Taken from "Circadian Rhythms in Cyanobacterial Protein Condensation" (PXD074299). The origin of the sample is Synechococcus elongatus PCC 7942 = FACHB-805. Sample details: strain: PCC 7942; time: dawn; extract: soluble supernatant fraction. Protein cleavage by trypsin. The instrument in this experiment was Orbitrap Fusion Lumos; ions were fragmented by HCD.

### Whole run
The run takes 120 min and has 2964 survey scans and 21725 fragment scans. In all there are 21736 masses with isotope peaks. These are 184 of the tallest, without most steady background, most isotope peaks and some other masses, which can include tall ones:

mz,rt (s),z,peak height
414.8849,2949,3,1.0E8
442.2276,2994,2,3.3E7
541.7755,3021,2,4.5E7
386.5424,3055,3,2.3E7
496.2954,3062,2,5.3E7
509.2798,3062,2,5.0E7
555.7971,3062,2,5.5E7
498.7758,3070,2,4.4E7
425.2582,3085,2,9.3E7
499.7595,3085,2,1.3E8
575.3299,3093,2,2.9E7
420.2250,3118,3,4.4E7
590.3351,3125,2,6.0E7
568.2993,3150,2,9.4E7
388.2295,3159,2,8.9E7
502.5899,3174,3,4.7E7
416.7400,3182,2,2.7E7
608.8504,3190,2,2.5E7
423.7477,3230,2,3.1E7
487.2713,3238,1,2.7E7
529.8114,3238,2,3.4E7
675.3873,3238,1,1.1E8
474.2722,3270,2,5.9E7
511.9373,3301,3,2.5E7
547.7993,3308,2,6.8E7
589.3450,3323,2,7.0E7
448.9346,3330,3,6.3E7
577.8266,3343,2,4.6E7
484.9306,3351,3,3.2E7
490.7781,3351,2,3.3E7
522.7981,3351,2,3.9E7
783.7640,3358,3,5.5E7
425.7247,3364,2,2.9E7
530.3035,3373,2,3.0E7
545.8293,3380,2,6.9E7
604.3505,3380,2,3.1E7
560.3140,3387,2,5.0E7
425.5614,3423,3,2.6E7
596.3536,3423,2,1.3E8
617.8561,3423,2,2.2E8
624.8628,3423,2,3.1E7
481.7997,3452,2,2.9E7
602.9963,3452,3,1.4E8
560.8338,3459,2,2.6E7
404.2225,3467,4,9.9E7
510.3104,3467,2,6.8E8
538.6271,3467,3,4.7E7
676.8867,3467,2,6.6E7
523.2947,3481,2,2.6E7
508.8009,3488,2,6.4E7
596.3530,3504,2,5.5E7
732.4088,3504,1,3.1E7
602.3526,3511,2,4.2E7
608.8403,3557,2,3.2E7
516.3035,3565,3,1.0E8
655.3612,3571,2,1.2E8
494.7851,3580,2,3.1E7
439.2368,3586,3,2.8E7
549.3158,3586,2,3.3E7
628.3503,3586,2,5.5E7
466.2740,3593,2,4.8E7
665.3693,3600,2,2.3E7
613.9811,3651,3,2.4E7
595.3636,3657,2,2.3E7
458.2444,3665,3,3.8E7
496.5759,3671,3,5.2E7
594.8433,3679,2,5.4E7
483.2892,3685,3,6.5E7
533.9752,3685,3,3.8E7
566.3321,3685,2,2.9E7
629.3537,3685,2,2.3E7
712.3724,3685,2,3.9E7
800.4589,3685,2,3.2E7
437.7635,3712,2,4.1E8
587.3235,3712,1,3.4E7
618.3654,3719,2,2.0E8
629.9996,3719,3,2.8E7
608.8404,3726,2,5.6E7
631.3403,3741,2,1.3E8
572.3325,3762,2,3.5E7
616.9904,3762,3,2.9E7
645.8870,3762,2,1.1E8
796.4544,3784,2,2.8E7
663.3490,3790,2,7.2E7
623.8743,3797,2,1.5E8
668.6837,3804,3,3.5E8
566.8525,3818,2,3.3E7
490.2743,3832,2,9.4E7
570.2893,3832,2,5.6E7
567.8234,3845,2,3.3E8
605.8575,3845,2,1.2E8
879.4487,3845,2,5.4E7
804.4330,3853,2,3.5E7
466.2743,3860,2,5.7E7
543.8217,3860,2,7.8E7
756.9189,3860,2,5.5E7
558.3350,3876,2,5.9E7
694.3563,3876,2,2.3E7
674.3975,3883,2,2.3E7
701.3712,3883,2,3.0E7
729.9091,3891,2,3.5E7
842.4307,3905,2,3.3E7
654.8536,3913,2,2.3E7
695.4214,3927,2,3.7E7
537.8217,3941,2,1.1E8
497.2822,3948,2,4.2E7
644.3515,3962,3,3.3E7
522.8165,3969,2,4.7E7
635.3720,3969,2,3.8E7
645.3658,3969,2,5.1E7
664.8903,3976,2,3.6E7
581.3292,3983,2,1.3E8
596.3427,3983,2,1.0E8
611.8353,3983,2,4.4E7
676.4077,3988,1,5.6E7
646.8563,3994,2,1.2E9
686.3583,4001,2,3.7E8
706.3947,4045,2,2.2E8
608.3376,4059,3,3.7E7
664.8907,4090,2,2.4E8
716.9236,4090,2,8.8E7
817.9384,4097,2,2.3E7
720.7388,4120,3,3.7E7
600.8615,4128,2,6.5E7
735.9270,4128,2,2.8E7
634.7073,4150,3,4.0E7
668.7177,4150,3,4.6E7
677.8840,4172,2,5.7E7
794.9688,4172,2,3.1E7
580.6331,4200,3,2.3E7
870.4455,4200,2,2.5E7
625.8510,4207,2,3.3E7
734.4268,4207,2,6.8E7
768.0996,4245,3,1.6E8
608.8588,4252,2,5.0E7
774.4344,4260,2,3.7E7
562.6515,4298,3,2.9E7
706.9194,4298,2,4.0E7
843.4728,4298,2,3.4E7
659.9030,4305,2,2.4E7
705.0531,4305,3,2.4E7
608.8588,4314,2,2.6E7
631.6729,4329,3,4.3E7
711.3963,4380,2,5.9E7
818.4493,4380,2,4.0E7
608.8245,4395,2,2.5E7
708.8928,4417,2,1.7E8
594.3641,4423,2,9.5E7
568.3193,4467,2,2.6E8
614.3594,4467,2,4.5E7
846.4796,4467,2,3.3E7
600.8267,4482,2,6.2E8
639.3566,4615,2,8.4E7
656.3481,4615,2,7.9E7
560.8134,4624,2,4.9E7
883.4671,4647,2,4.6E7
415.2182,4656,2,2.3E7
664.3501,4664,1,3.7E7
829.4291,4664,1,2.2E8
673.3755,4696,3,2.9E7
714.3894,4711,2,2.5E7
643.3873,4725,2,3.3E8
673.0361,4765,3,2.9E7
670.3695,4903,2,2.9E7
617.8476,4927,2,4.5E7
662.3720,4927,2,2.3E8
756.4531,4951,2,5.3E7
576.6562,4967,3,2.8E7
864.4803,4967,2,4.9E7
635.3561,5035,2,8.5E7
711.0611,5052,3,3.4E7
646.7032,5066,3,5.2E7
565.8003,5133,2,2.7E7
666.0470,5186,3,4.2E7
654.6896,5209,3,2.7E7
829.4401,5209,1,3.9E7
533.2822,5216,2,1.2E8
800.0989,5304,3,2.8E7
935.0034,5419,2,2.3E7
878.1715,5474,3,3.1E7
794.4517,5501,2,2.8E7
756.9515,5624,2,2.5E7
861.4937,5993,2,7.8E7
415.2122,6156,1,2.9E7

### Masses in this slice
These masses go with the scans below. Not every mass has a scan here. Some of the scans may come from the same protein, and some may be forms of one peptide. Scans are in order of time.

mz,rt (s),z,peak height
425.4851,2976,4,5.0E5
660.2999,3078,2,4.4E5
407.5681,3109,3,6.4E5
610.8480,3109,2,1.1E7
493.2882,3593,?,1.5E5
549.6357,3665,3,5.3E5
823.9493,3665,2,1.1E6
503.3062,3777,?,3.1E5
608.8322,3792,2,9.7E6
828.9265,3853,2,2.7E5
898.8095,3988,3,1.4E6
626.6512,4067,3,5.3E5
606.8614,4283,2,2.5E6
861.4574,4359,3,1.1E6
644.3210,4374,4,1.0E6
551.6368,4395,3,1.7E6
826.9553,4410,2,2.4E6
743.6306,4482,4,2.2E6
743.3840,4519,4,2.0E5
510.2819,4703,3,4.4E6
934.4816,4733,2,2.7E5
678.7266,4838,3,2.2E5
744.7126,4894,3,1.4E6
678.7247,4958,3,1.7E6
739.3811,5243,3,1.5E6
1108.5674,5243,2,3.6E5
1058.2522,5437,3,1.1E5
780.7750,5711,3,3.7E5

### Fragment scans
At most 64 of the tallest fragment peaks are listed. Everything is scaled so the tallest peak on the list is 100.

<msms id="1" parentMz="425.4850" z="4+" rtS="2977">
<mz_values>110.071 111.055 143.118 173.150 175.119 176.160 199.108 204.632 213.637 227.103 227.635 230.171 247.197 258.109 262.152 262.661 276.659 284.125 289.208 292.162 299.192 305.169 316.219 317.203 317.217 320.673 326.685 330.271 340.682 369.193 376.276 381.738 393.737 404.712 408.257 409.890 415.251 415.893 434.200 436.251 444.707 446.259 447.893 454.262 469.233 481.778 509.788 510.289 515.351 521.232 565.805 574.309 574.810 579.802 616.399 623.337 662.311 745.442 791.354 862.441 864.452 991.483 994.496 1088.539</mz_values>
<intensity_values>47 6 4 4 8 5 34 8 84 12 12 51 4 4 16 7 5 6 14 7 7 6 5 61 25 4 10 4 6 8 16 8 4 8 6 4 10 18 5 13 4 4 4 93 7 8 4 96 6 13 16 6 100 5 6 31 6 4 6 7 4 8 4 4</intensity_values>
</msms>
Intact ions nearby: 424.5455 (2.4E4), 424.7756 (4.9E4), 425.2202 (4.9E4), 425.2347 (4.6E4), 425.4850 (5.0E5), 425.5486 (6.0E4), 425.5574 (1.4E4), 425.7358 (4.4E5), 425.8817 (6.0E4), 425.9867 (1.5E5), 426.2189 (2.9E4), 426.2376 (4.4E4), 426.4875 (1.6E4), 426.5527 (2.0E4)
Best candidate: [TMT6plex]-SHPEGAEETRK[TMT6plex], 99%
Assigned peaks: 574.810: y8++; 510.289: y7++; 454.262: b2+; 317.203: b1+; 230.171: whole tag; 110.071: imm. H; 199.108: internal-PE-CO; 623.337: y9++; 317.217: y3++; 415.893: y9+++; 565.805: y8-H2O++; 376.276: y1+; 289.208: a1+; 436.251: b2-H2O+; 227.103: internal-PE; 227.635: b2++; 369.193: b5++; 481.778: y6++; 381.738: y4++; 404.712: b6++; 469.233: b7++; 515.351: y2-NH3+; 340.682: b4++; 284.125: internal-PEG; 616.399: y3-NH3+; 446.259: y5++; 745.442: y4-NH3+; 258.109: internal-EGA

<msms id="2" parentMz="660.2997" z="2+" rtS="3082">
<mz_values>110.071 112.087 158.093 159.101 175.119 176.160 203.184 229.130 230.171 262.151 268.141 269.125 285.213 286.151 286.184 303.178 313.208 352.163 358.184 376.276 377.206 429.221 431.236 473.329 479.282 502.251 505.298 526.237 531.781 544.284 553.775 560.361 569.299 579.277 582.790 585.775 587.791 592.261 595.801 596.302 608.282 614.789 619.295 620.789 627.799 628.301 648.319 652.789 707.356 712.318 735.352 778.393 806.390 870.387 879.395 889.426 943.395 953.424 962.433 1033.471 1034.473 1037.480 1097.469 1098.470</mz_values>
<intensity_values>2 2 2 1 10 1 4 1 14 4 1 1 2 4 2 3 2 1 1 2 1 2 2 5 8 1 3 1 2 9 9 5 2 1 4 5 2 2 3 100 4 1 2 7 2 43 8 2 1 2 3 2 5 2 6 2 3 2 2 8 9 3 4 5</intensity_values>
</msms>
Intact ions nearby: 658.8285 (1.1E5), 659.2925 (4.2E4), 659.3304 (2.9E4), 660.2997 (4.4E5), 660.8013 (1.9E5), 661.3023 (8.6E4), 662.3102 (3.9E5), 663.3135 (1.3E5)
Best candidate: [TMT6plex]-M[Oxidation]GYDSAM[Oxidation]QR, 90%
Assigned peaks: 628.301: parent-CH4SO++; 230.171: whole tag; 175.119: y1+; 544.284: y5-CH4SO+; 648.319: b4-CH4SO+; 879.395: y8-CH4SO+; 806.390: b6-CH4SO+; 286.151: y2-NH3+; 608.282: y5+; 303.178: y2+; 943.395: y8+; 735.352: b5-CH4SO+; 712.318: b4+; 158.093: y1-NH3+; 870.387: b6+; 112.087: imm. R-NH3; 953.424: b7-CH4SO+; 569.299: a3+; 579.277: b3-H2O+; 377.206: b1+

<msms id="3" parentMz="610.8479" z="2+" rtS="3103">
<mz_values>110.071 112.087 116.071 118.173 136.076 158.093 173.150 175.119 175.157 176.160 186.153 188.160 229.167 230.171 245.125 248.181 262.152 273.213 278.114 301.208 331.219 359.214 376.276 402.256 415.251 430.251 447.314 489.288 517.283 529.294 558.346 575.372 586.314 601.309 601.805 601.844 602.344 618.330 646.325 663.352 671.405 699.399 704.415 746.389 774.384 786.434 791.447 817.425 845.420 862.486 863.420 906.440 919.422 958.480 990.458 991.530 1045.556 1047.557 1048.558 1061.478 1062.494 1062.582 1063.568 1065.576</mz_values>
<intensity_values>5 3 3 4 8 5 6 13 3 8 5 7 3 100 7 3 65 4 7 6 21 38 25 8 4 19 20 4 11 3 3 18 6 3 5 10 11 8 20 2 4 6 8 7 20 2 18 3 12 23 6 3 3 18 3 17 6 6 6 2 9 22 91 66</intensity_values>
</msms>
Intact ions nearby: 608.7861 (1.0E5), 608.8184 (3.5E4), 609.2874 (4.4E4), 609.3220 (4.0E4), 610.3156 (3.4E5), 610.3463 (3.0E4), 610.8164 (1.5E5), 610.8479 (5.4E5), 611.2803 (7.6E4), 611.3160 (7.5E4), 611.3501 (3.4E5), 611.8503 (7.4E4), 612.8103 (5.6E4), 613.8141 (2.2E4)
Best candidate: [TMT6plex]-EASEQAK[TMT6plex], 99%
Assigned peaks: 230.171: whole tag; 359.214: b1+; 376.276: y1+; 862.486: y6+; 331.219: a1+; 447.314: y2+; 774.384: b5+; 646.325: b4+; 430.251: b2+; 791.447: y5+; 575.372: y3+; 845.420: b6+; 602.344: parent-H2O++ 13C; 517.283: b3+; 601.844: parent-H2O++; 402.256: a2+; 704.415: y4+; 618.330: a4+; 746.389: a5+; 489.288: a3+; 817.425: a6+; 558.346: y3-NH3+

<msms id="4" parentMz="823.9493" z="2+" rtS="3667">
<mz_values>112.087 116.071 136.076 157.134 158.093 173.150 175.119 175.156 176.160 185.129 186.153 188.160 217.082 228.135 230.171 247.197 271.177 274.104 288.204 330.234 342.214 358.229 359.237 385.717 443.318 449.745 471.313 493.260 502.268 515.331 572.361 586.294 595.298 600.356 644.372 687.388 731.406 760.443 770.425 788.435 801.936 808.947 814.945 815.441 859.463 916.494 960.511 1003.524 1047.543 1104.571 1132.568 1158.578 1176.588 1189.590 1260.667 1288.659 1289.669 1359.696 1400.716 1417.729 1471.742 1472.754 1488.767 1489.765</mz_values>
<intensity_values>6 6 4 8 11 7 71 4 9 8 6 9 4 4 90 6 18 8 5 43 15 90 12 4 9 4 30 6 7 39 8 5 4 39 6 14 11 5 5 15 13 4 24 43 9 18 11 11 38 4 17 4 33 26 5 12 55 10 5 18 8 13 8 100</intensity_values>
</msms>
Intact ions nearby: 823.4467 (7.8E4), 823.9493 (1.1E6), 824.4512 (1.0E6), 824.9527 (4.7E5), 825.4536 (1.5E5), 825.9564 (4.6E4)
Best candidate: [TMT6plex]-QLESTQSEGVALR, 99%
Assigned peaks: 230.171: whole tag; 358.229: b1+; 175.119: y1+; 1289.669: y12+; 815.441: parent-NH3++; 330.234: a1+; 600.356: b3+; 515.331: y5+; 1047.543: y10+; 1176.588: y11+; 471.313: b2+; 1189.590: b9+; 814.945: parent-H2O++; 916.494: b6+; 271.177: y2-NH3+; 1132.568: b8+; 342.214: y3-NH3+; 788.435: b5+; 687.388: b4+; 359.237: y3+; 1288.659: b10+; 960.511: y9+; 731.406: y7+; 158.093: y1-NH3+; 1003.524: b7+; 1359.696: b11+; 443.318: a2+; 859.463: y8+; 572.361: a3+; 185.129: internal-AL; 157.134: internal-AL-CO; 274.104: internal-SEG; 644.372: y6+; 112.087: imm. R-NH3; 288.204: y2+; 760.443: a5+; 1260.667: a10+; 770.425: b5-H2O+; 1158.578: y11-H2O+; 217.082: internal-ES; 228.135: internal-GVA; 1104.571: a8+

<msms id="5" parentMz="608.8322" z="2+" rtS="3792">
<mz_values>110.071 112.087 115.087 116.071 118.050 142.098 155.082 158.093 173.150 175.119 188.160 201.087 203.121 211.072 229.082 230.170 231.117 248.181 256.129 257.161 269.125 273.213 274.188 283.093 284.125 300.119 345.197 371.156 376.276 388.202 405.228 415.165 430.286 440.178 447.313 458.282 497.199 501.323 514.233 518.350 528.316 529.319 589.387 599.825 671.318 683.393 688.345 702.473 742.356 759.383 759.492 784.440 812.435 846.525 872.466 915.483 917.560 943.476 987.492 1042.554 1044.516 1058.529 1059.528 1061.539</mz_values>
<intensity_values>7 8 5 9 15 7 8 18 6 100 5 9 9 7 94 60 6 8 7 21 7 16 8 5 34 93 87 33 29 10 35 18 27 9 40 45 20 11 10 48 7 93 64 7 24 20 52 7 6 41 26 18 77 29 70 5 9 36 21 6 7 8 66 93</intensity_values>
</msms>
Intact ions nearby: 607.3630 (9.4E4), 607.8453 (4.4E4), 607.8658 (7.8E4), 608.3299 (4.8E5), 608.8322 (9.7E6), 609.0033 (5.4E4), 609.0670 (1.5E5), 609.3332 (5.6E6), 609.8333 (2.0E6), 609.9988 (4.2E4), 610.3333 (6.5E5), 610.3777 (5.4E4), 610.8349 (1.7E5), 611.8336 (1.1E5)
Best candidate: [TMT6plex]-DIAPGEMVR, 99%
Assigned peaks: 175.119: y1+; 529.319: b3+; 345.197: b1+; 812.435: b6+; 872.466: y8+; 230.170: whole tag; 688.345: y6+; 458.282: b2+; 759.383: y7+; 943.476: b7+; 405.228: y3+; 284.125: internal-PGE; 430.286: a2+; 671.318: y6-NH3+; 257.161: y2-NH3+; 683.393: b5+; 784.440: a6+; 415.165: internal-PGEM; 158.093: y1-NH3+; 501.323: a3+; 388.202: y3-NH3+; 514.233: internal-PGEMV; 203.121: internal-MV-CO; 274.188: y2+; 155.082: internal-PG; 112.087: imm. R-NH3; 599.825: parent-H2O++; 1042.554: b8+; 231.117: internal-MV; 742.356: y7-NH3+; 915.483: a7+

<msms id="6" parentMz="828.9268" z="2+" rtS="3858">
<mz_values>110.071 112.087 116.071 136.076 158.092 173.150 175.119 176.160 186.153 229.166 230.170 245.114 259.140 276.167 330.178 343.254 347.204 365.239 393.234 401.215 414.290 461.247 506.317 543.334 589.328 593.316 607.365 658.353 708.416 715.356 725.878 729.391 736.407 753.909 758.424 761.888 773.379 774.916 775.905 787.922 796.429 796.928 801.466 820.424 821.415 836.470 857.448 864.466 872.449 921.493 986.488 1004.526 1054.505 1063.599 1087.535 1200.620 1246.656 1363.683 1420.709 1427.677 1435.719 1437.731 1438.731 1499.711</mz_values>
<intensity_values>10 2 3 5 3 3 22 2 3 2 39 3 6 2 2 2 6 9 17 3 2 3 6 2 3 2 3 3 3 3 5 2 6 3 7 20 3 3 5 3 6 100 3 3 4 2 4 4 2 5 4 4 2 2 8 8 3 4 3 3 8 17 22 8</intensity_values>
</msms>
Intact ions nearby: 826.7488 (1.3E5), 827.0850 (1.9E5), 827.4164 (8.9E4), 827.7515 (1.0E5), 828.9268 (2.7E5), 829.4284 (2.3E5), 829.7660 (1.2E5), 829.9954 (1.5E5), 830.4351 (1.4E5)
Best candidate: [TMT6plex]-YLTEQGM[Oxidation]LEATR, 99%
Assigned peaks: 796.928: parent-CH4SO++; 230.170: whole tag; 175.119: y1+; 393.234: b1+; 365.239: a1+; 1200.620: y11-CH4SO+; 1087.535: y10-CH4SO+; 506.317: b2+; 259.140: y2-NH3+; 347.204: y3+; 736.407: b4+; 136.076: imm. Y; 921.493: b6+; 857.448: y8-CH4SO+; 1363.683: b10-H2O+; 1004.526: b7-CH4SO+; 864.466: b5+; 986.488: y9-CH4SO+; 589.328: y5+; 158.092: y1-NH3+; 607.365: b3+; 708.416: a4+; 1246.656: b9-CH4SO+; 330.178: y3-NH3+; 276.167: y2+; 729.391: y7-CH4SO+; 836.470: a5+; 112.087: imm. R-NH3

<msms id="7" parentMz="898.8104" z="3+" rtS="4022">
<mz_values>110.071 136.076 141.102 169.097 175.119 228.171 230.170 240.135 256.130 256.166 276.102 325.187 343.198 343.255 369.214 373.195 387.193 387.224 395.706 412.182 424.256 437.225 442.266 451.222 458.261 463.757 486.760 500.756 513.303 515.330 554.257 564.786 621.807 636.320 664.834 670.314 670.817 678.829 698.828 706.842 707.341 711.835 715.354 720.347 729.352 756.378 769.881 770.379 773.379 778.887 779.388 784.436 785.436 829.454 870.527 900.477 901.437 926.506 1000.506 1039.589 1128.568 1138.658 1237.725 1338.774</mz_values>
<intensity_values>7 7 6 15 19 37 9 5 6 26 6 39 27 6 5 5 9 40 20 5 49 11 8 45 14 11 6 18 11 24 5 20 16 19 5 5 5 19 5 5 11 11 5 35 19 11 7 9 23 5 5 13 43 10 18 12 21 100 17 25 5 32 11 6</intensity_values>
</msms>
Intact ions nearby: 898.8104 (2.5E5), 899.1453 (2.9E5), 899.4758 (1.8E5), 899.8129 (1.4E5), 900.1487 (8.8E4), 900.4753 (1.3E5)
Best candidate: [TMT6plex]-QYDHQVQNNTVVLPGAADAAVVR, 99%
Assigned peaks: 926.506: y10+; 451.222: b5++; 720.347: b10-H2O++; 1138.658: y12+; 1039.589: y11+; 515.330: y5+; 773.379: b4+; 901.437: b5+; 564.786: b7++; 678.829: b9++; 729.352: b10++; 636.320: b3+; 175.119: y1+; 500.756: b6++; 1000.506: b6+; 621.807: b8++; 463.757: y10++; 1237.725: y13+; 829.454: y9+; 770.379: b11-NH3++; 230.170: whole tag; 387.193: b4++; 769.881: b11-H2O++; 136.076: imm. Y; 110.071: imm. H; 1338.774: y14+; 670.817: b9-NH3++ 13C; 779.388: b11++ 13C; 670.314: b9-NH3++; 412.182: internal-PGAAD; 778.887: b11++; 1128.568: b7+

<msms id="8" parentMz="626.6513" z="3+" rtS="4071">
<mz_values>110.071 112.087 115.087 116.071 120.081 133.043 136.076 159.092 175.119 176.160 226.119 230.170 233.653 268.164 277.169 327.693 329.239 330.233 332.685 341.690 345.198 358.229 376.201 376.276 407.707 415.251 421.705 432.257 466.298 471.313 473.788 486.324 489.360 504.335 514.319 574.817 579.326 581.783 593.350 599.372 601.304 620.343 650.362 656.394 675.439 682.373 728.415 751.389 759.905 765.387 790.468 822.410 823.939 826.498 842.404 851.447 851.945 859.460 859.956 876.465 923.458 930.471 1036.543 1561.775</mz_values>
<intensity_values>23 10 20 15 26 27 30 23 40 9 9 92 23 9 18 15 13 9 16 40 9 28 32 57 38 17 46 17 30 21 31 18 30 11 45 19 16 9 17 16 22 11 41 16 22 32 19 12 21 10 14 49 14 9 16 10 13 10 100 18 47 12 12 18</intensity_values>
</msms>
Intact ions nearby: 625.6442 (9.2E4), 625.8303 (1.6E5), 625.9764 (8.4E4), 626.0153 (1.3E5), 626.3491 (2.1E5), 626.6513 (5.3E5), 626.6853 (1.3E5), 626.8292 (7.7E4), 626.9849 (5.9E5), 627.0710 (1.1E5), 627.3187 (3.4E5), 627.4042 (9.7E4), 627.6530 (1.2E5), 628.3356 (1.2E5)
Best candidate: [TMT6plex]-VHSEC[Carbamidomethyl]LTGDAFGSLR, 99%
Assigned peaks: 230.170: whole tag; 822.410: y8+; 923.458: y9+; 421.705: b5++; 650.362: y6+; 175.119: y1+; 341.690: b4++; 682.373: b4+; 466.298: b2+; 133.043: imm. C(cam); 120.081: imm. F; 110.071: imm. H; 233.653: b2++; 277.169: b3++; 432.257: y4+; 842.404: b5+; 579.326: y5+; 332.685: b4-H2O++; 329.239: b1+; 1036.543: y10+; 765.387: y7+; 112.087: imm. R-NH3; 268.164: b3-H2O++

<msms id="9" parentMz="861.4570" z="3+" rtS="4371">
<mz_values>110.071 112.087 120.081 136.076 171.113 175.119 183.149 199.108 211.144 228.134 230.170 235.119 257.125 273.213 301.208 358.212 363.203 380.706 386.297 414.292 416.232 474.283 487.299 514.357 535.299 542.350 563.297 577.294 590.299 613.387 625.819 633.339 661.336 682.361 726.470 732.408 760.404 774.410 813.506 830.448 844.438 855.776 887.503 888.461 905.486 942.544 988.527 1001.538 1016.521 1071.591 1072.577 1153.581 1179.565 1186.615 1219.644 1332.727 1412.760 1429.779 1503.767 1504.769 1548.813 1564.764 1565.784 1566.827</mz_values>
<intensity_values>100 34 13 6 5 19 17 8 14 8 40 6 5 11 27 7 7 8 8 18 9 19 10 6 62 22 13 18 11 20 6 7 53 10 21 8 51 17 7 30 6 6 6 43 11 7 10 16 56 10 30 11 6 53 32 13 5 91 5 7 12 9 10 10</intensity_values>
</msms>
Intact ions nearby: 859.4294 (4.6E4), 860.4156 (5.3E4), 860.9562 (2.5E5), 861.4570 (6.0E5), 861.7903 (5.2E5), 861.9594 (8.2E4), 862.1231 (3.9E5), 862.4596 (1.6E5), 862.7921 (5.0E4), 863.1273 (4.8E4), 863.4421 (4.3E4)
Best candidate: [TMT6plex]-ADSSAVQQHPLFANLSAEQLAR, 99%
Assigned peaks: 110.071: imm. H; 1429.779: y13+; 1016.521: b8+; 661.336: b5+; 760.404: b6+; 888.461: b7+; 230.170: whole tag; 112.087: imm. R-NH3; 1219.644: y11+; 1072.577: y10+; 301.208: b1+; 175.119: y1+; 577.294: b9++; 183.149: internal-PL-CO; 774.410: y7+; 1001.538: y9+; 211.144: internal-PL; 1332.727: y12+; 120.081: imm. F; 1153.581: b9+; 273.213: a1+; 590.299: b4+; 1566.827: y14+; 988.527: y18-NH3++; 487.299: y4+; 682.361: b11++; 416.232: b2+; 228.134: internal-VQ; 732.408: a6+; 358.212: internal-PLF; 633.339: a5+; 625.819: b10++; 855.776: parent-NH3+++; 887.503: y8+; 235.119: internal-HP; 171.113: internal-AV; 1412.760: y13-NH3+; 257.125: internal-QQ

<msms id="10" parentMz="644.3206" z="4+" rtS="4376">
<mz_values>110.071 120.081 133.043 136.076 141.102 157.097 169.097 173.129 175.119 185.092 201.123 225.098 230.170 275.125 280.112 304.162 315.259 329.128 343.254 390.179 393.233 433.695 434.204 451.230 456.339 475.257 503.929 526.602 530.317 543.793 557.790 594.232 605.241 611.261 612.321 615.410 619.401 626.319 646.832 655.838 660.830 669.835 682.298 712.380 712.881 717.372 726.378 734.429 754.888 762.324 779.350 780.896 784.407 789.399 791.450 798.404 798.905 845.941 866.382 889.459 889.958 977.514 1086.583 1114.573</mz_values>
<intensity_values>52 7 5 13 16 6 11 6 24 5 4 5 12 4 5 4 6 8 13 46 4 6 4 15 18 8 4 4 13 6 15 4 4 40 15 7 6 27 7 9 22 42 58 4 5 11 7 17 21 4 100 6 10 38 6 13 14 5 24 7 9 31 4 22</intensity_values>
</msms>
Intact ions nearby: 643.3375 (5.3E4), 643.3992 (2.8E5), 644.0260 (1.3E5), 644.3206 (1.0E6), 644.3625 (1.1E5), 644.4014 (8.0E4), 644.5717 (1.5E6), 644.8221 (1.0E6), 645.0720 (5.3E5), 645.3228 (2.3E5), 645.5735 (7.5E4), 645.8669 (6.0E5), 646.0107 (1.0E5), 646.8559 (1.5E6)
Best candidate: [TMT6plex]-ILYDGADHHSIGSLSPAC[Carbamidomethyl]FER, 99%
Assigned peaks: 779.350: y6+; 682.298: y5+; 110.071: imm. H; 390.179: y6++; 669.835: b10++; 611.261: y4+; 789.399: b13-H2O++; 977.514: b7+; 626.319: b9++; 866.382: y7+; 175.119: y1+; 1114.573: b8+; 660.830: b10-H2O++; 754.888: b12++; 456.339: b2+; 734.429: b4+; 141.102: internal-PA-CO; 557.790: b8++; 451.230: y3+; 798.905: b13++ 13C; 798.404: b13++; 343.254: b1+; 136.076: imm. Y; 230.170: whole tag; 169.097: internal-PA; 717.372: b11-H2O++; 889.958: b15-H2O++ 13C; 329.128: internal-PAC[Carbamidomethyl]; 889.459: b15-H2O++; 120.081: imm. F; 726.378: b11++; 433.695: y7++; 619.401: b3+; 315.259: a1+; 173.129: internal-SI-CO; 791.450: b5+; 157.097: internal-SP-CO; 225.098: internal-HS; 845.941: b14-H2O++; 133.043: imm. C(cam); 185.092: internal-SP; 275.125: internal-HH; 594.232: y4-NH3+; 762.324: y6-NH3+; 1086.583: a8+; 304.162: y2+; 434.204: y3-NH3+; 605.241: internal-PAC[Carbamidomethyl]FE; 201.123: internal-SI

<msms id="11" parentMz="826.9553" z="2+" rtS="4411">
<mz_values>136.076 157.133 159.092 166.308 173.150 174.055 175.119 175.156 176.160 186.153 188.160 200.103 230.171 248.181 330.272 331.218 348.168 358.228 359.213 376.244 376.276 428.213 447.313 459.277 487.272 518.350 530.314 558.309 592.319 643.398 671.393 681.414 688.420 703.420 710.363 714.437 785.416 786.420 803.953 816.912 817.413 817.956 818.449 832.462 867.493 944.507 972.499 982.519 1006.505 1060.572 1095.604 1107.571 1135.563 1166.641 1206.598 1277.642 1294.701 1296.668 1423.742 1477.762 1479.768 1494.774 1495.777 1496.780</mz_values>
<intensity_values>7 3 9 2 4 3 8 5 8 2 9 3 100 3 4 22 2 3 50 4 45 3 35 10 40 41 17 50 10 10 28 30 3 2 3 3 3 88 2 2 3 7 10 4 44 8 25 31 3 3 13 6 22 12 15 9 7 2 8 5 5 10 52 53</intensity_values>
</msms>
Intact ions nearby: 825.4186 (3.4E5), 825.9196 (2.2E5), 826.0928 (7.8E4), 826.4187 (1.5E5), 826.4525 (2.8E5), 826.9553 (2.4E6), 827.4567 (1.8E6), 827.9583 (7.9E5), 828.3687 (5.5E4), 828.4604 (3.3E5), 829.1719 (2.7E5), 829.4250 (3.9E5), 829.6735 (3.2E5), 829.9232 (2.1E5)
Best candidate: [TMT6plex]-EQAIDWYAAK[TMT6plex], 99%
Assigned peaks: 230.171: whole tag; 786.420: b5+; 359.213: b1+; 558.309: b3+; 376.276: y1+; 867.493: y5+; 518.350: y3+; 487.272: b2+; 447.313: y2+; 982.519: y6+; 681.414: y4+; 671.393: b4+; 972.499: b6+; 331.218: a1+; 1135.563: b7+; 530.314: a3+; 1206.598: b8+; 1095.604: y7+; 1166.641: y8+; 459.277: a2+; 818.449: parent-NH3++; 643.398: a4+; 159.092: imm. W; 1277.642: b9+; 944.507: a6+; 1294.701: y9+; 136.076: imm. Y; 817.956: parent-H2O++; 1107.571: a7+; 200.103: internal-QA; 428.213: internal-QAID

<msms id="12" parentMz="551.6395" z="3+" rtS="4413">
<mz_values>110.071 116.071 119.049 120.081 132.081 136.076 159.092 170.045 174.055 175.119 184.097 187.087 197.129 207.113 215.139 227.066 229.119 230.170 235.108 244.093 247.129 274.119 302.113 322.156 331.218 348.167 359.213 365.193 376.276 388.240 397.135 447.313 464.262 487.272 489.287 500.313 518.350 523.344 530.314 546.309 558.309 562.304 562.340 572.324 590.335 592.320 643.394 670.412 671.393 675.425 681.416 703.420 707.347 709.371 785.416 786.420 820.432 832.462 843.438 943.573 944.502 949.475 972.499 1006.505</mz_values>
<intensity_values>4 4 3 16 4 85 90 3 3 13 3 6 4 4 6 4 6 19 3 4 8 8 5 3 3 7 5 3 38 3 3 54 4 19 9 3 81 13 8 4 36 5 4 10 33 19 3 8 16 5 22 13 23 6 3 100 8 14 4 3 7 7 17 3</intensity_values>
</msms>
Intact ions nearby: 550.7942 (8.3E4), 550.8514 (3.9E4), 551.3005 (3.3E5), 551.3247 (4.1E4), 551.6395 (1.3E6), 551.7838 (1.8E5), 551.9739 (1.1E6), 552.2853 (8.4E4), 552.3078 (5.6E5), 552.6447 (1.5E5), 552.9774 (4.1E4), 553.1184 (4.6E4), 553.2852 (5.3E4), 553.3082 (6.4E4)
Same neutral mass as scan 11, in a different charge state and at about the same time. Recurring here: that scan's b3+, b4+, b5+, b6+, y1+, y2+, y3+ and y4+.
Best candidate: [TMT6plex]-EQAIDWYAAK[TMT6plex], 99%
Assigned peaks: 786.420: b5+; 159.092: imm. W; 136.076: imm. Y; 518.350: y3+; 447.313: y2+; 376.276: y1+; 558.309: b3+; 681.416: y4+; 230.170: whole tag; 487.272: b2+; 972.499: b6+; 671.393: b4+; 274.119: internal-DW-CO; 530.314: a3+; 944.502: a6+; 229.119: internal-ID; 359.213: b1+; 302.113: internal-DW; 207.113: internal-YA-CO; 235.108: internal-YA; 643.394: a4+; 331.218: a1+

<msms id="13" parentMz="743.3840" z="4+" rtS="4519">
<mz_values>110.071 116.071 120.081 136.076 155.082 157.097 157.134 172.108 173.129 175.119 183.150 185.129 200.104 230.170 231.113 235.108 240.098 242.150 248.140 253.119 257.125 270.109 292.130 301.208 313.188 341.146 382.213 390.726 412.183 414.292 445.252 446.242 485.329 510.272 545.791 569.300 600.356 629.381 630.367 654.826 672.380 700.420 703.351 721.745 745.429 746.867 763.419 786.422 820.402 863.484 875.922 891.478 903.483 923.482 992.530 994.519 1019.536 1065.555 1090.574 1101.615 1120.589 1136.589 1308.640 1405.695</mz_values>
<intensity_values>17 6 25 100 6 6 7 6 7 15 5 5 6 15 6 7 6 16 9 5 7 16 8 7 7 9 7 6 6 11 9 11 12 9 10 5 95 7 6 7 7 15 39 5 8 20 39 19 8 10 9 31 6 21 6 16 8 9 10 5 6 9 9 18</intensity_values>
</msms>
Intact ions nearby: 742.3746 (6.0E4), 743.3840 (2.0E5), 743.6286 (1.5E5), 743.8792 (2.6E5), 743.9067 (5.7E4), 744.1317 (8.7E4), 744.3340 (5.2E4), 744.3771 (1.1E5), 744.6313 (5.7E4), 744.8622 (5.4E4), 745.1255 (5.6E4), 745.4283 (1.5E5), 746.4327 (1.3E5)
Best candidate: [TMT6plex]-AIADYQQALQFSPGDAAAHNNLGNVR, 99%
Assigned peaks: 136.076: imm. Y; 600.356: b4+; 703.351: y14++; 763.419: b5+; 891.478: b6+; 120.081: imm. F; 923.482: y8+; 746.867: y15++; 786.422: y7+; 1405.695: y14+; 110.071: imm. H; 270.109: internal-PGD; 994.519: y9+; 242.150: internal-LQ; 230.170: whole tag; 175.119: y1+; 485.329: b3+; 414.292: b2+; 863.484: a6+; 1090.574: b8+; 1136.589: y11+; 341.146: internal-PGDA; 1065.555: y10+; 875.922: y17-NH3++; 445.252: y4+; 1308.640: y13+; 292.130: internal-YQ; 1019.536: b7+; 820.402: y16++; 157.134: internal-IA-CO; 672.380: y6+; 654.826: y13++; 257.125: internal-QQ; 301.208: b1+; 313.188: internal-QAL; 235.108: internal-FS; 412.183: internal-PGDAA; 200.104: internal-QA; 155.082: internal-PG; 172.108: internal-QA-CO; 185.129: internal-IA

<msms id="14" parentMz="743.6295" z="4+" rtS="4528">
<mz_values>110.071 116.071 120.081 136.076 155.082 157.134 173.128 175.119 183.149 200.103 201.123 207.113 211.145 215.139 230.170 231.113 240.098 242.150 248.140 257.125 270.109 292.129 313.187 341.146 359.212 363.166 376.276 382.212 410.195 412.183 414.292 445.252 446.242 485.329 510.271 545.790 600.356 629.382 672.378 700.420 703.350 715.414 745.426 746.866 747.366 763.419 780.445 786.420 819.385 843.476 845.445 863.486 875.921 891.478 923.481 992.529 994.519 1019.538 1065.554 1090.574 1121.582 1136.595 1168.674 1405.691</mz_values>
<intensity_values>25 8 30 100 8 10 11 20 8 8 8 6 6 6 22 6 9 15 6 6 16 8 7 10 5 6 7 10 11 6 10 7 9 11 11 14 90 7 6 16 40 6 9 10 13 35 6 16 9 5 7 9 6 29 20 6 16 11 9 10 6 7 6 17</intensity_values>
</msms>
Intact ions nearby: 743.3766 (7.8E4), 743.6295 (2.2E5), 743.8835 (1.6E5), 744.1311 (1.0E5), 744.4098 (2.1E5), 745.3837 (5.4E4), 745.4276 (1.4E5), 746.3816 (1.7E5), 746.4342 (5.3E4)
Best candidate: [TMT6plex]-AIADYQQALQFSPGDAAAHNNLGNVR at M+1, 80% / [TMT6plex]-AIADYQQALQ[Deamidated]FSPGDAAAHNNLGNVR, 5%
Assigned peaks, assuming the first: 136.076: imm. Y; 600.356: b4+; 703.350: y14++; 763.419: b5+; 120.081: imm. F; 891.478: b6+; 110.071: imm. H; 230.170: whole tag; 175.119: y1+; 923.481: y8+; 1405.691: y14+; 786.420: y7+; 270.109: internal-PGD; 994.519: y9+; 242.150: internal-LQ; 747.366: y15++ 13C; 485.329: b3+; 1019.538: b7+; 746.866: y15++; 1090.574: b8+; 341.146: internal-PGDA; 414.292: b2+; 863.486: a6+; 1065.554: y10+; 292.129: internal-YQ; 155.082: internal-PG; 200.103: internal-QA; 1136.595: y11+; 445.252: y4+; 313.187: internal-QAL; 672.378: y6+; 412.183: internal-PGDAA; 875.921: y17-NH3++; 257.125: internal-QQ; 363.166: internal-QFS

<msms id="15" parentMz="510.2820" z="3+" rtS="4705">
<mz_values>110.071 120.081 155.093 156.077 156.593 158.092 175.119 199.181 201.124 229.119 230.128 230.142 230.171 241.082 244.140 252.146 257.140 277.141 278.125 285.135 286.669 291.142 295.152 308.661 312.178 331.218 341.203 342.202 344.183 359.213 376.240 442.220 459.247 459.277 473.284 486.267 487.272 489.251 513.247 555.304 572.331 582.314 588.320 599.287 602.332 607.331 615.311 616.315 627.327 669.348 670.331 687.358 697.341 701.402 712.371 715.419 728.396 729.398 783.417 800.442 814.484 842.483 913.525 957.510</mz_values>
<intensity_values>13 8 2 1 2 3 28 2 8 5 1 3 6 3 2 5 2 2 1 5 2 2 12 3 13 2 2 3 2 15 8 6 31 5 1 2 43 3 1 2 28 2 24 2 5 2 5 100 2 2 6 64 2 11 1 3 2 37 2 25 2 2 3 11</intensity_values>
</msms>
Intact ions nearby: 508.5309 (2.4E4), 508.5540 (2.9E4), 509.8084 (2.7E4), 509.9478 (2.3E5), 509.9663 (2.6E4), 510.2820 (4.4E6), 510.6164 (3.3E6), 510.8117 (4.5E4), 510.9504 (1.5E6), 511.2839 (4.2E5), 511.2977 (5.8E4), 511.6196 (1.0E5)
Best candidate: [TMT6plex]-EQELIDIFHR, 99%
Assigned peaks: 616.315: b3+; 687.358: y5+; 487.272: b2+; 729.398: b4+; 459.247: y3+; 572.331: y4+; 175.119: y1+; 800.442: y6+; 588.320: a3+; 359.213: b1+; 312.178: y2+; 110.071: imm. H; 295.152: y2-NH3+; 957.510: b6+; 701.402: a4+; 201.124: internal-ID-CO; 120.081: imm. F; 670.331: y5-NH3+; 442.220: y3-NH3+; 230.171: whole tag; 285.135: internal-FH; 229.119: internal-ID; 459.277: a2+; 913.525: y7+; 158.092: y1-NH3+; 342.202: internal-LID; 344.183: y5++; 331.218: a1+; 286.669: y4++; 783.417: y6-NH3+; 555.304: y4-NH3+; 599.287: b3-NH3+; 842.483: b5+; 156.593: y2++; 257.140: internal-FH-CO; 669.348: y5-H2O+; 814.484: a5+; 513.247: internal-DIFH; 712.371: b4-NH3+; 230.128: y3++

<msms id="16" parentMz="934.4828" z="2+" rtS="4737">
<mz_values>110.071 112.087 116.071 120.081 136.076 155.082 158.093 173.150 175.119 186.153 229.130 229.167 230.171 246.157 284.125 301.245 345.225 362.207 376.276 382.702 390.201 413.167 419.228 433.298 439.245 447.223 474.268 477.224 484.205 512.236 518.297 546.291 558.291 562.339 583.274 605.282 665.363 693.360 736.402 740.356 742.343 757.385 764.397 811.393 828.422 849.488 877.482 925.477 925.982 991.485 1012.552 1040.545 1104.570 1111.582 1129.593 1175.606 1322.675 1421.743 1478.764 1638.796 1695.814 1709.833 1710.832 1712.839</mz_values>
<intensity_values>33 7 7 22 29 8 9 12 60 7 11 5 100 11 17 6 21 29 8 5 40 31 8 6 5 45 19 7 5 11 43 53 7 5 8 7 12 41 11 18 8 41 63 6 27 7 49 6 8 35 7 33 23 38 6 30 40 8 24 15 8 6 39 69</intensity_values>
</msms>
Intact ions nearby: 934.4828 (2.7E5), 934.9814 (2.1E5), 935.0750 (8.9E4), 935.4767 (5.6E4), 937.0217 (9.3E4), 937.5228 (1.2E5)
Best candidate: [TMT6plex]-C[Carbamidomethyl]GVFALYAPGEEVAR, 99%
Assigned peaks: 230.171: whole tag; 764.397: b5+; 175.119: y1+; 546.291: b3+; 877.482: b6+; 447.223: b2+; 518.297: a3+; 693.360: b4+; 757.385: y7+; 390.201: b1+; 1322.675: y12+; 1111.582: b8+; 991.485: y9+; 1040.545: b7+; 413.167: internal-PGEE; 1175.606: y11+; 362.207: a1+; 136.076: imm. Y; 828.422: y8+; 1478.764: y14+; 1104.570: y10+; 120.081: imm. F; 345.225: y3+; 474.268: y4+; 740.356: y7-NH3+; 284.125: internal-PGE; 665.363: a4+; 512.236: internal-PGEEV; 246.157: y2+; 229.130: y2-NH3+; 736.402: a5+; 158.093: y1-NH3+; 1421.743: y13+; 583.274: internal-PGEEVA; 419.228: a2+; 155.082: internal-PG; 925.982: parent-H2O++ 13C; 1012.552: a7+; 112.087: imm. R-NH3; 849.488: a6+; 925.477: parent-H2O++; 811.393: y8-NH3+

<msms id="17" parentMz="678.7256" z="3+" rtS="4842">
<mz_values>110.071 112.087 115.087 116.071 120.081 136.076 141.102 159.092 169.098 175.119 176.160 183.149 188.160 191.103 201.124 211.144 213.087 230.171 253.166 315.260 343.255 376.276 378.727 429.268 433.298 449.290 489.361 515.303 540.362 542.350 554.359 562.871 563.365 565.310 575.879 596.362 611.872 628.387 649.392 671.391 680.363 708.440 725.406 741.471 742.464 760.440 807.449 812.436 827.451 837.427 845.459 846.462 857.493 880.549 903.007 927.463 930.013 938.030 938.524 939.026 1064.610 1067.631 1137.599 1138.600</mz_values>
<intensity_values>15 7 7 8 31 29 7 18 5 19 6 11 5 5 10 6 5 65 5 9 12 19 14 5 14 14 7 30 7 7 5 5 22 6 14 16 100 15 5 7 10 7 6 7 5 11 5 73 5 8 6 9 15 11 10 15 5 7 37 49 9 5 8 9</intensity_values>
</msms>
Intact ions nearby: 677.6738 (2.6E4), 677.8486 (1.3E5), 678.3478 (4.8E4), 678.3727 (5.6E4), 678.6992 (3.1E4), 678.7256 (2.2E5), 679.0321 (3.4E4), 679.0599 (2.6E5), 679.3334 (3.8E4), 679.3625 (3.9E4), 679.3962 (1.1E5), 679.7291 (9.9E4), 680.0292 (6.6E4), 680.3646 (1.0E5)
Best candidate: [TMT6plex]-LGDILRPLN[Deamidated]SEYGK[TMT6plex], 99%
Assigned peaks: 611.872: b9++; 812.436: y5+; 230.171: whole tag; 515.303: b3+; 136.076: imm. Y; 376.276: y1+; 596.362: y3+; 628.387: b4+; 927.463: y6+; 433.298: y2+; 449.290: b6++; 343.255: b1+; 760.440: y11++; 880.549: b6-NH3+; 183.149: internal-PL-CO; 1138.600: y8+ 13C; 846.462: y13++; 315.260: a1+; 1137.599: y8+; 741.471: b5+; 112.087: imm. R-NH3; 211.144: internal-PL; 725.406: y4+; 554.359: b8++; 742.464: b5+ 13C

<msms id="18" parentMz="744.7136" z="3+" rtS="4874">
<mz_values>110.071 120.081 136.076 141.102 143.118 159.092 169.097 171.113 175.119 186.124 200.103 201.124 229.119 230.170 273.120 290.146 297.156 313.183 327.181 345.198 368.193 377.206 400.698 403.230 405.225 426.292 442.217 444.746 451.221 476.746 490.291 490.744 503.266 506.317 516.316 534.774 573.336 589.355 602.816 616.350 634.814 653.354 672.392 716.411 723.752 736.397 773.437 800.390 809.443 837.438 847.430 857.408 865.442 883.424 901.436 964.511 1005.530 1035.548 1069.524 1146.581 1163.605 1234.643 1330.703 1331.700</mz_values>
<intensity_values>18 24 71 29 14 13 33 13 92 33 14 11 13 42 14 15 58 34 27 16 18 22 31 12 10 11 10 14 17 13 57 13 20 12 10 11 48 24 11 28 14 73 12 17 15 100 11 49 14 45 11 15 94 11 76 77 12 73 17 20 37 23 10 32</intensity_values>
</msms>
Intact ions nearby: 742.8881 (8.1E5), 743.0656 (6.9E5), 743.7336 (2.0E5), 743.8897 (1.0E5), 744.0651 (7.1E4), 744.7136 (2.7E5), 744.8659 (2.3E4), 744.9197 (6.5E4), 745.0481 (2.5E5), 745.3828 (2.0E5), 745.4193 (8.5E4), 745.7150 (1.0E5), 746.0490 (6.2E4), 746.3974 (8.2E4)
Best candidate: [TMT6plex]-M[Oxidation]LYM[Oxidation]TPAQAVEYGLIDR, 99%
Assigned peaks: 736.397: y6+; 865.442: y7+; 175.119: y1+; 964.511: y8+; 901.436: b5+; 1035.548: y9+; 653.354: b3+; 136.076: imm. Y; 297.156: internal-PAQ; 490.291: b2+; 800.390: b4+; 573.336: y5+; 837.438: b5-CH4SO+; 230.170: whole tag; 1163.605: y10+; 169.097: internal-PA; 1331.700: y12+; 141.102: internal-PA-CO; 589.355: b3-CH4SO+; 1234.643: y11+; 377.206: b1+; 1146.581: y10-NH3+; 368.193: internal-PAQA; 1069.524: b7+; 290.146: y2+; 273.120: y2-NH3+; 143.118: internal-AV-CO; 200.103: internal-AQ; 171.113: internal-AV; 229.119: internal-VE; 403.230: y3+; 1005.530: b7-CH4SO+; 201.124: internal-VE-CO; 847.430: y7-H2O+; 426.292: b2-CH4SO+; 883.424: b5-H2O+; 516.316: y4+

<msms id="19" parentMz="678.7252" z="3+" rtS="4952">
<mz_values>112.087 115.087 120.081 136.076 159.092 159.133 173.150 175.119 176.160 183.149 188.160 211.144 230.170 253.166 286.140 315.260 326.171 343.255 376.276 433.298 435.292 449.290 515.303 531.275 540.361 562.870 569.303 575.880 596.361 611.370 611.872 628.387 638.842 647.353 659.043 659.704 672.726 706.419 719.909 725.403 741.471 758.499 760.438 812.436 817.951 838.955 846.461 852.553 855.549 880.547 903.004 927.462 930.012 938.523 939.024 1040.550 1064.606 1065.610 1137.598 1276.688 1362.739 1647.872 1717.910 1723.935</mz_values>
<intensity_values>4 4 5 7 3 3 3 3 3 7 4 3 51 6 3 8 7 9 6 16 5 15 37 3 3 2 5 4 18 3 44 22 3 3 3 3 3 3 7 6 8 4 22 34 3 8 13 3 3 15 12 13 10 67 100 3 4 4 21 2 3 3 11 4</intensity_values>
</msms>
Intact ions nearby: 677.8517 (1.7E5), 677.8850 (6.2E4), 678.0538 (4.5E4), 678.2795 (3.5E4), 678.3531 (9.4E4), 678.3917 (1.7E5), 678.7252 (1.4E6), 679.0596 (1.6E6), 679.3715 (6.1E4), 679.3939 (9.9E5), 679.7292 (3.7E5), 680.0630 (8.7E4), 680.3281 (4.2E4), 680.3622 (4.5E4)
The same precursor as scan 17, but 2 min later. The peaks in common include that scan's y2+, y3+, y4+, y5+, y6+, y8+, y11++ and y13++.
Best candidate: [TMT6plex]-LGDILRPLN[Deamidated]SEYGK[TMT6plex], 99%
Assigned peaks: 230.170: whole tag; 611.872: b9++; 515.303: b3+; 812.436: y5+; 628.387: b4+; 760.438: y11++; 1137.598: y8+; 596.361: y3+; 433.298: y2+; 880.547: b6-NH3+; 449.290: b6++; 846.461: y13++; 927.462: y6+; 343.255: b1+; 741.471: b5+; 315.260: a1+; 326.171: internal-PLN[Deamidated]; 183.149: internal-PL-CO; 719.909: b11++; 136.076: imm. Y; 376.276: y1+; 725.403: y4+; 569.303: y8++; 112.087: imm. R-NH3; 817.951: y12++; 1040.550: y7+; 211.144: internal-PL; 638.842: y9-NH3++; 672.726: parent-H2O+++; 647.353: y9++; 286.140: internal-GDI

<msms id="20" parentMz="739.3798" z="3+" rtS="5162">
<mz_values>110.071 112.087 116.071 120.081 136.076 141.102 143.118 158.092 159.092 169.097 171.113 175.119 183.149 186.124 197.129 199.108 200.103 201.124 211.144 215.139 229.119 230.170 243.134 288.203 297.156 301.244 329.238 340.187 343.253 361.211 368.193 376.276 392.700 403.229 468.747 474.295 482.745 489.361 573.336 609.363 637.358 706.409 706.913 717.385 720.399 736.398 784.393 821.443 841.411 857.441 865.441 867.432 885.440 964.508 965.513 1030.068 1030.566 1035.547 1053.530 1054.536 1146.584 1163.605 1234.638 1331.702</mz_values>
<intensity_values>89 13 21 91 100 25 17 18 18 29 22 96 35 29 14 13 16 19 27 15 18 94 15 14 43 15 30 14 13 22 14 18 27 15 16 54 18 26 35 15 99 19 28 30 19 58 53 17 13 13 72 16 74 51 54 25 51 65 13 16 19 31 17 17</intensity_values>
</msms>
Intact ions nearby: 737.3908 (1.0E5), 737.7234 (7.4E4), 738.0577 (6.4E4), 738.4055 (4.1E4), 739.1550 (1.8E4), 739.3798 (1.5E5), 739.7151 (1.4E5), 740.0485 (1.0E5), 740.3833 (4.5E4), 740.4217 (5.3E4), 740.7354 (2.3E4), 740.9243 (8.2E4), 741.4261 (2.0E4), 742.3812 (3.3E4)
Relative to scan 18, the neutral mass is about 16.00 Da lighter. Shared peaks include that scan's y5+, y6+, y7+, y8+, y9+, y10+, y11+ and y12+. Moved by the same mass: that scan's b1+ to 361.211, b2+ to 474.295, b3+ to 637.358, b4+ to 784.393, b5+ to 885.440.
Best candidate: [TMT6plex]-MLYM[Oxidation]TPAQAVEYGLIDR, 99%
Assigned peaks: 136.076: imm. Y; 637.358: b3+; 175.119: y1+; 230.170: whole tag; 885.440: b5+; 865.441: y7+; 1035.547: y9+; 736.398: y6+; 965.513: y8+ 13C; 474.295: b2+; 784.393: b4+; 964.508: y8+; 297.156: internal-PAQ; 573.336: y5+; 1163.605: y10+; 169.097: internal-PA; 141.102: internal-PA-CO; 171.113: internal-AV; 361.211: b1+; 201.124: internal-VE-CO; 720.399: b4-CH4SO+; 1146.584: y10-NH3+; 229.119: internal-VE; 158.092: y1-NH3+; 821.443: b5-CH4SO+; 143.118: internal-AV-CO; 1234.638: y11+; 1331.702: y12+; 1054.536: b7+ 13C; 867.432: b5-H2O+; 200.103: internal-AQ; 403.229: y3+; 609.363: a3+; 368.193: internal-PAQA; 1053.530: b7+; 857.441: a5+; 112.087: imm. R-NH3; 199.108: internal-TP

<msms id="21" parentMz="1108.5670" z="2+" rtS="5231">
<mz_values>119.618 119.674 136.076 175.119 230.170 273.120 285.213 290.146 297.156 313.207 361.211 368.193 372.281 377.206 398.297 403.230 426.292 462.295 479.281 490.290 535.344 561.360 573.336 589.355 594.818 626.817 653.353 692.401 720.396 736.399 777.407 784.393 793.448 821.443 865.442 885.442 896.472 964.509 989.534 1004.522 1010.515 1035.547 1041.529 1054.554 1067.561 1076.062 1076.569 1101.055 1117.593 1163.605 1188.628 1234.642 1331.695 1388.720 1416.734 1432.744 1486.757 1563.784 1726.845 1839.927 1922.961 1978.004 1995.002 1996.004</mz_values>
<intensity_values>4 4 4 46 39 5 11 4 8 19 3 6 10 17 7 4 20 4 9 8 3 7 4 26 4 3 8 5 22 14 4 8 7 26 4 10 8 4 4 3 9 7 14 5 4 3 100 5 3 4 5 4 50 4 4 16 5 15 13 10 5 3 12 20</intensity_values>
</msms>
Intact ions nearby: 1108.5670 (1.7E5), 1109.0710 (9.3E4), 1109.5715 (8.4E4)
The same neutral mass as scan 20, in a different charge state. A modification may sit on another residue here, which would move the fragments between the two sites. The peaks in common include that scan's y5+, y6+, y7+, y8+, y9+, y10+, y11+ and y12+.
Best candidate: [TMT6plex]-M[Oxidation]LYMTPAQAVEYGLIDR, 99%
Assigned peaks: 1076.569: parent-CH4SO++; 1331.695: y12+; 175.119: y1+; 230.170: whole tag; 821.443: b5-CH4SO+; 589.355: b3-CH4SO+; 720.396: b4-CH4SO+; 426.292: b2-CH4SO+; 377.206: b1+; 1432.744: y13+; 1563.784: y14+; 736.399: y6+; 1726.845: y15+; 885.442: b5+; 1839.927: y16+; 784.393: b4+; 653.353: b3+; 297.156: internal-PAQ; 490.290: b2+; 1035.547: y9+; 368.193: internal-PAQA; 1188.628: b9-CH4SO+; 273.120: y2-NH3+; 865.442: y7+; 573.336: y5+; 1416.734: b11-CH4SO+; 1163.605: y10+; 964.509: y8+; 1234.642: y11+; 136.076: imm. Y; 989.534: b7-CH4SO+; 403.230: y3+; 290.146: y2+; 462.295: a2+; 1978.004: b16-CH4SO+; 1117.593: b8-CH4SO+

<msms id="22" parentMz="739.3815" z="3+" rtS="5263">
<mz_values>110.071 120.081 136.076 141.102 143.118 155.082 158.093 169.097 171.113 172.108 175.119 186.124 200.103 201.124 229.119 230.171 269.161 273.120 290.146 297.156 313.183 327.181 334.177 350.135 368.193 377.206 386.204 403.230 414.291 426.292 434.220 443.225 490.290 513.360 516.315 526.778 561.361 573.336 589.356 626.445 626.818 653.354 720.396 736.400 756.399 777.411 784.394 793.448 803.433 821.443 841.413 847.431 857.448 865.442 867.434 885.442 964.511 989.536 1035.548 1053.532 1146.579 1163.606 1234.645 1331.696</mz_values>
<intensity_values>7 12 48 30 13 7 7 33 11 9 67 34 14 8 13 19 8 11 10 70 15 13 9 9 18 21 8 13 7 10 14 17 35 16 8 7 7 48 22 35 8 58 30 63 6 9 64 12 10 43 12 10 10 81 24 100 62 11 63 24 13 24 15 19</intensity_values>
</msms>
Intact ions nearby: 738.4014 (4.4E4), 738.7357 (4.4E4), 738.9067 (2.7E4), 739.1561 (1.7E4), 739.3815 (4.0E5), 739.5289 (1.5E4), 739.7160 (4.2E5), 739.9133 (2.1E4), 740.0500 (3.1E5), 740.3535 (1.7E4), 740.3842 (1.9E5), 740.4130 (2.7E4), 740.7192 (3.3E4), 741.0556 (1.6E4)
The same neutral mass as scan 21, at another charge. Shared peaks include scan 21's y5+, y6+, y7+, y8+, y9+, y10+, y11+ and y12+.
Best candidate: [TMT6plex]-M[Oxidation]LYMTPAQAVEYGLIDR, 99%
Assigned peaks: 885.442: b5+; 865.442: y7+; 297.156: internal-PAQ; 175.119: y1+; 784.394: b4+; 736.400: y6+; 1035.548: y9+; 964.511: y8+; 653.354: b3+; 573.336: y5+; 136.076: imm. Y; 821.443: b5-CH4SO+; 490.290: b2+; 169.097: internal-PA; 720.396: b4-CH4SO+; 141.102: internal-PA-CO; 1163.606: y10+; 867.434: b5-H2O+; 1053.532: b7+; 589.356: b3-CH4SO+; 377.206: b1+; 230.171: whole tag; 1331.696: y12+; 368.193: internal-PAQA; 1234.645: y11+; 200.103: internal-AQ; 143.118: internal-AV-CO; 1146.579: y10-NH3+; 403.230: y3+; 229.119: internal-VE; 989.536: b7-CH4SO+; 171.113: internal-AV; 273.120: y2-NH3+; 426.292: b2-CH4SO+; 290.146: y2+; 847.431: y7-H2O+; 857.448: a5+; 172.108: internal-AQ-CO; 350.135: internal-EYG; 334.177: internal-YGL; 201.124: internal-VE-CO; 386.204: y3-NH3+; 516.315: y4+; 158.093: y1-NH3+; 756.399: a4+

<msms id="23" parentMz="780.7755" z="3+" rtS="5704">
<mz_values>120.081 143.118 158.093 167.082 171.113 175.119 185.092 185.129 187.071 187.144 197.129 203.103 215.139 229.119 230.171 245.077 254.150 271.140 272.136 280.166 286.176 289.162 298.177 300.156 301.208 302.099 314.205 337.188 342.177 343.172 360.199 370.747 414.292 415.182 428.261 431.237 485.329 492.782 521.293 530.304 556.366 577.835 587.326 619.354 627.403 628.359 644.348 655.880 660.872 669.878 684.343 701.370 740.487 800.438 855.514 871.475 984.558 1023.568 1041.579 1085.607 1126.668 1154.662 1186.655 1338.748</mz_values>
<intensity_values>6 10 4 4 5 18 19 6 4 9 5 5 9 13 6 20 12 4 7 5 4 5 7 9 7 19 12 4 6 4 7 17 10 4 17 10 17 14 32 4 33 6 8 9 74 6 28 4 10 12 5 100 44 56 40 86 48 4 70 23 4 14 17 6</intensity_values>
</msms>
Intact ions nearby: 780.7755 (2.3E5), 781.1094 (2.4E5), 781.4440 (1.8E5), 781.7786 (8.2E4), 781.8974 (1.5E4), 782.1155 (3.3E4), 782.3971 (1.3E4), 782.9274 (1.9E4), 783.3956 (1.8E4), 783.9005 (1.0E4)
Best candidate: [TMT6plex]-AIAAALDEGLTTIAVGGGVAANR, 99%
Assigned peaks: 701.370: y8+; 871.475: y10+; 627.403: b5+; 1041.579: b9+; 800.438: y9+; 984.558: b8+; 740.487: b6+; 855.514: b7+; 556.366: b4+; 644.348: y7+; 1085.607: y12+; 245.077: internal-DE; 185.092: internal-TT-H2O; 302.099: internal-DEG; 175.119: y1+; 1186.655: y13+; 485.329: b3+; 492.782: y11++; 1154.662: b10+; 229.119: internal-LD; 669.878: y15-H2O++; 143.118: internal-GL-CO; 414.292: b2+; 431.237: y4+; 187.144: internal-LT-CO; 215.139: internal-LT; 300.156: internal-ALD; 587.326: y6+; 301.208: b1+; 360.199: y3+; 272.136: y2-NH3+; 230.171: whole tag; 1338.748: b12-H2O+; 185.129: internal-IA; 197.129: internal-LT-H2O; 171.113: internal-GL; 203.103: internal-TT; 289.162: y2+; 684.343: y8-NH3+; 415.182: internal-LDEG; 286.176: internal-TIA; 271.140: internal-VGGG; 158.093: y1-NH3+; 1023.568: b9-H2O+; 187.071: internal-EG; 343.172: y3-NH3+; 530.304: y5+; 1126.668: a10+

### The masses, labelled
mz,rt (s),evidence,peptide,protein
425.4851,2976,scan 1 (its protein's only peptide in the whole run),[TMT6plex]-SHPEGAEETRK[TMT6plex],dhg2 (rests on one peptide)
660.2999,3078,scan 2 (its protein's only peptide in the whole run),[TMT6plex]-M[Oxidation]GYDSAM[Oxidation]QR,Nuclear transport factor 2 family protein (Q31KS8) (rests on one peptide)
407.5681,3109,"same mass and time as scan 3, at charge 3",[TMT6plex]-EASEQAK[TMT6plex],dnaK1 (or a close relative)
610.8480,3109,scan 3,[TMT6plex]-EASEQAK[TMT6plex],dnaK1 (or a close relative)
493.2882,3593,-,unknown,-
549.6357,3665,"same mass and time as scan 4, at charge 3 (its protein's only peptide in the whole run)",[TMT6plex]-QLESTQSEGVALR,Modulator of DNA gyrase (Q31MV0) (rests on one peptide)
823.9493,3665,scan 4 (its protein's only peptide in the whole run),[TMT6plex]-QLESTQSEGVALR,Modulator of DNA gyrase (Q31MV0) (rests on one peptide)
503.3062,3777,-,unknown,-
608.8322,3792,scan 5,[TMT6plex]-DIAPGEMVR,purF
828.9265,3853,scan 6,[TMT6plex]-YLTEQGM[Oxidation]LEATR,purF
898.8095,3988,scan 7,[TMT6plex]-QYDHQVQNNTVVLPGAADAAVVR,purL
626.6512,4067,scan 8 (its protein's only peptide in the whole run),[TMT6plex]-VHSEC[Carbamidomethyl]LTGDAFGSLR,ribBA (rests on one peptide)
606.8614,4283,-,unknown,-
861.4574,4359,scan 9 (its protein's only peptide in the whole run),[TMT6plex]-ADSSAVQQHPLFANLSAEQLAR,Cyclic nucleotide-binding domain (cNMP-BD) protein (Q31NU6) (rests on one peptide)
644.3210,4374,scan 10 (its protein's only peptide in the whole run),[TMT6plex]-ILYDGADHHSIGSLSPAC[Carbamidomethyl]FER,Aminotransferase (Q31K44) (rests on one peptide)
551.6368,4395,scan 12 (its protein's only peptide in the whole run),[TMT6plex]-EQAIDWYAAK[TMT6plex],pheT (rests on one peptide)
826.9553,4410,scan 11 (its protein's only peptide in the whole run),[TMT6plex]-EQAIDWYAAK[TMT6plex],pheT (rests on one peptide)
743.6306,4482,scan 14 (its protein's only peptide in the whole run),[TMT6plex]-AIADYQQALQFSPGDAAAHNNLGNVR at M+1 (modification uncertain),TPR repeat (Q31LR7) (rests on one peptide)
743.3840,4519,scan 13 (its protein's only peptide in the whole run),[TMT6plex]-AIADYQQALQFSPGDAAAHNNLGNVR,TPR repeat (Q31LR7) (rests on one peptide)
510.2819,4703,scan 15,[TMT6plex]-EQELIDIFHR,purL
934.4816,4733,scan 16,[TMT6plex]-C[Carbamidomethyl]GVFALYAPGEEVAR,purF
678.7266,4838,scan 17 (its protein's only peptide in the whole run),[TMT6plex]-LGDILRPLN[Deamidated]SEYGK[TMT6plex],psbH (rests on one peptide)
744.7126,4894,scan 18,[TMT6plex]-M[Oxidation]LYM[Oxidation]TPAQAVEYGLIDR,clpR
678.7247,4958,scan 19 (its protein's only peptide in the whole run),[TMT6plex]-LGDILRPLN[Deamidated]SEYGK[TMT6plex],psbH (rests on one peptide)
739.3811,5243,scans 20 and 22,[TMT6plex]-M[Oxidation]LYMTPAQAVEYGLIDR,clpR
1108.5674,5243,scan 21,[TMT6plex]-M[Oxidation]LYMTPAQAVEYGLIDR,clpR
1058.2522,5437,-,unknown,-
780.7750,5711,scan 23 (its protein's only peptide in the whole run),[TMT6plex]-AIAAALDEGLTTIAVGGGVAANR,tsaD (rests on one peptide)

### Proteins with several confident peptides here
- Scans 5, 6 and 16: 3 peptides of Amidophosphoribosyltransferase (purF, Q55038). These scans cover residues 27-41, 240-248 and 447-458 of its 493 residues.
- Scans 7 and 15: 2 peptides of Phosphoribosylformylglycinamidine synthase subunit PurL (purL, Q55041). These scans cover residues 327-336 and 435-457 of its 777 residues.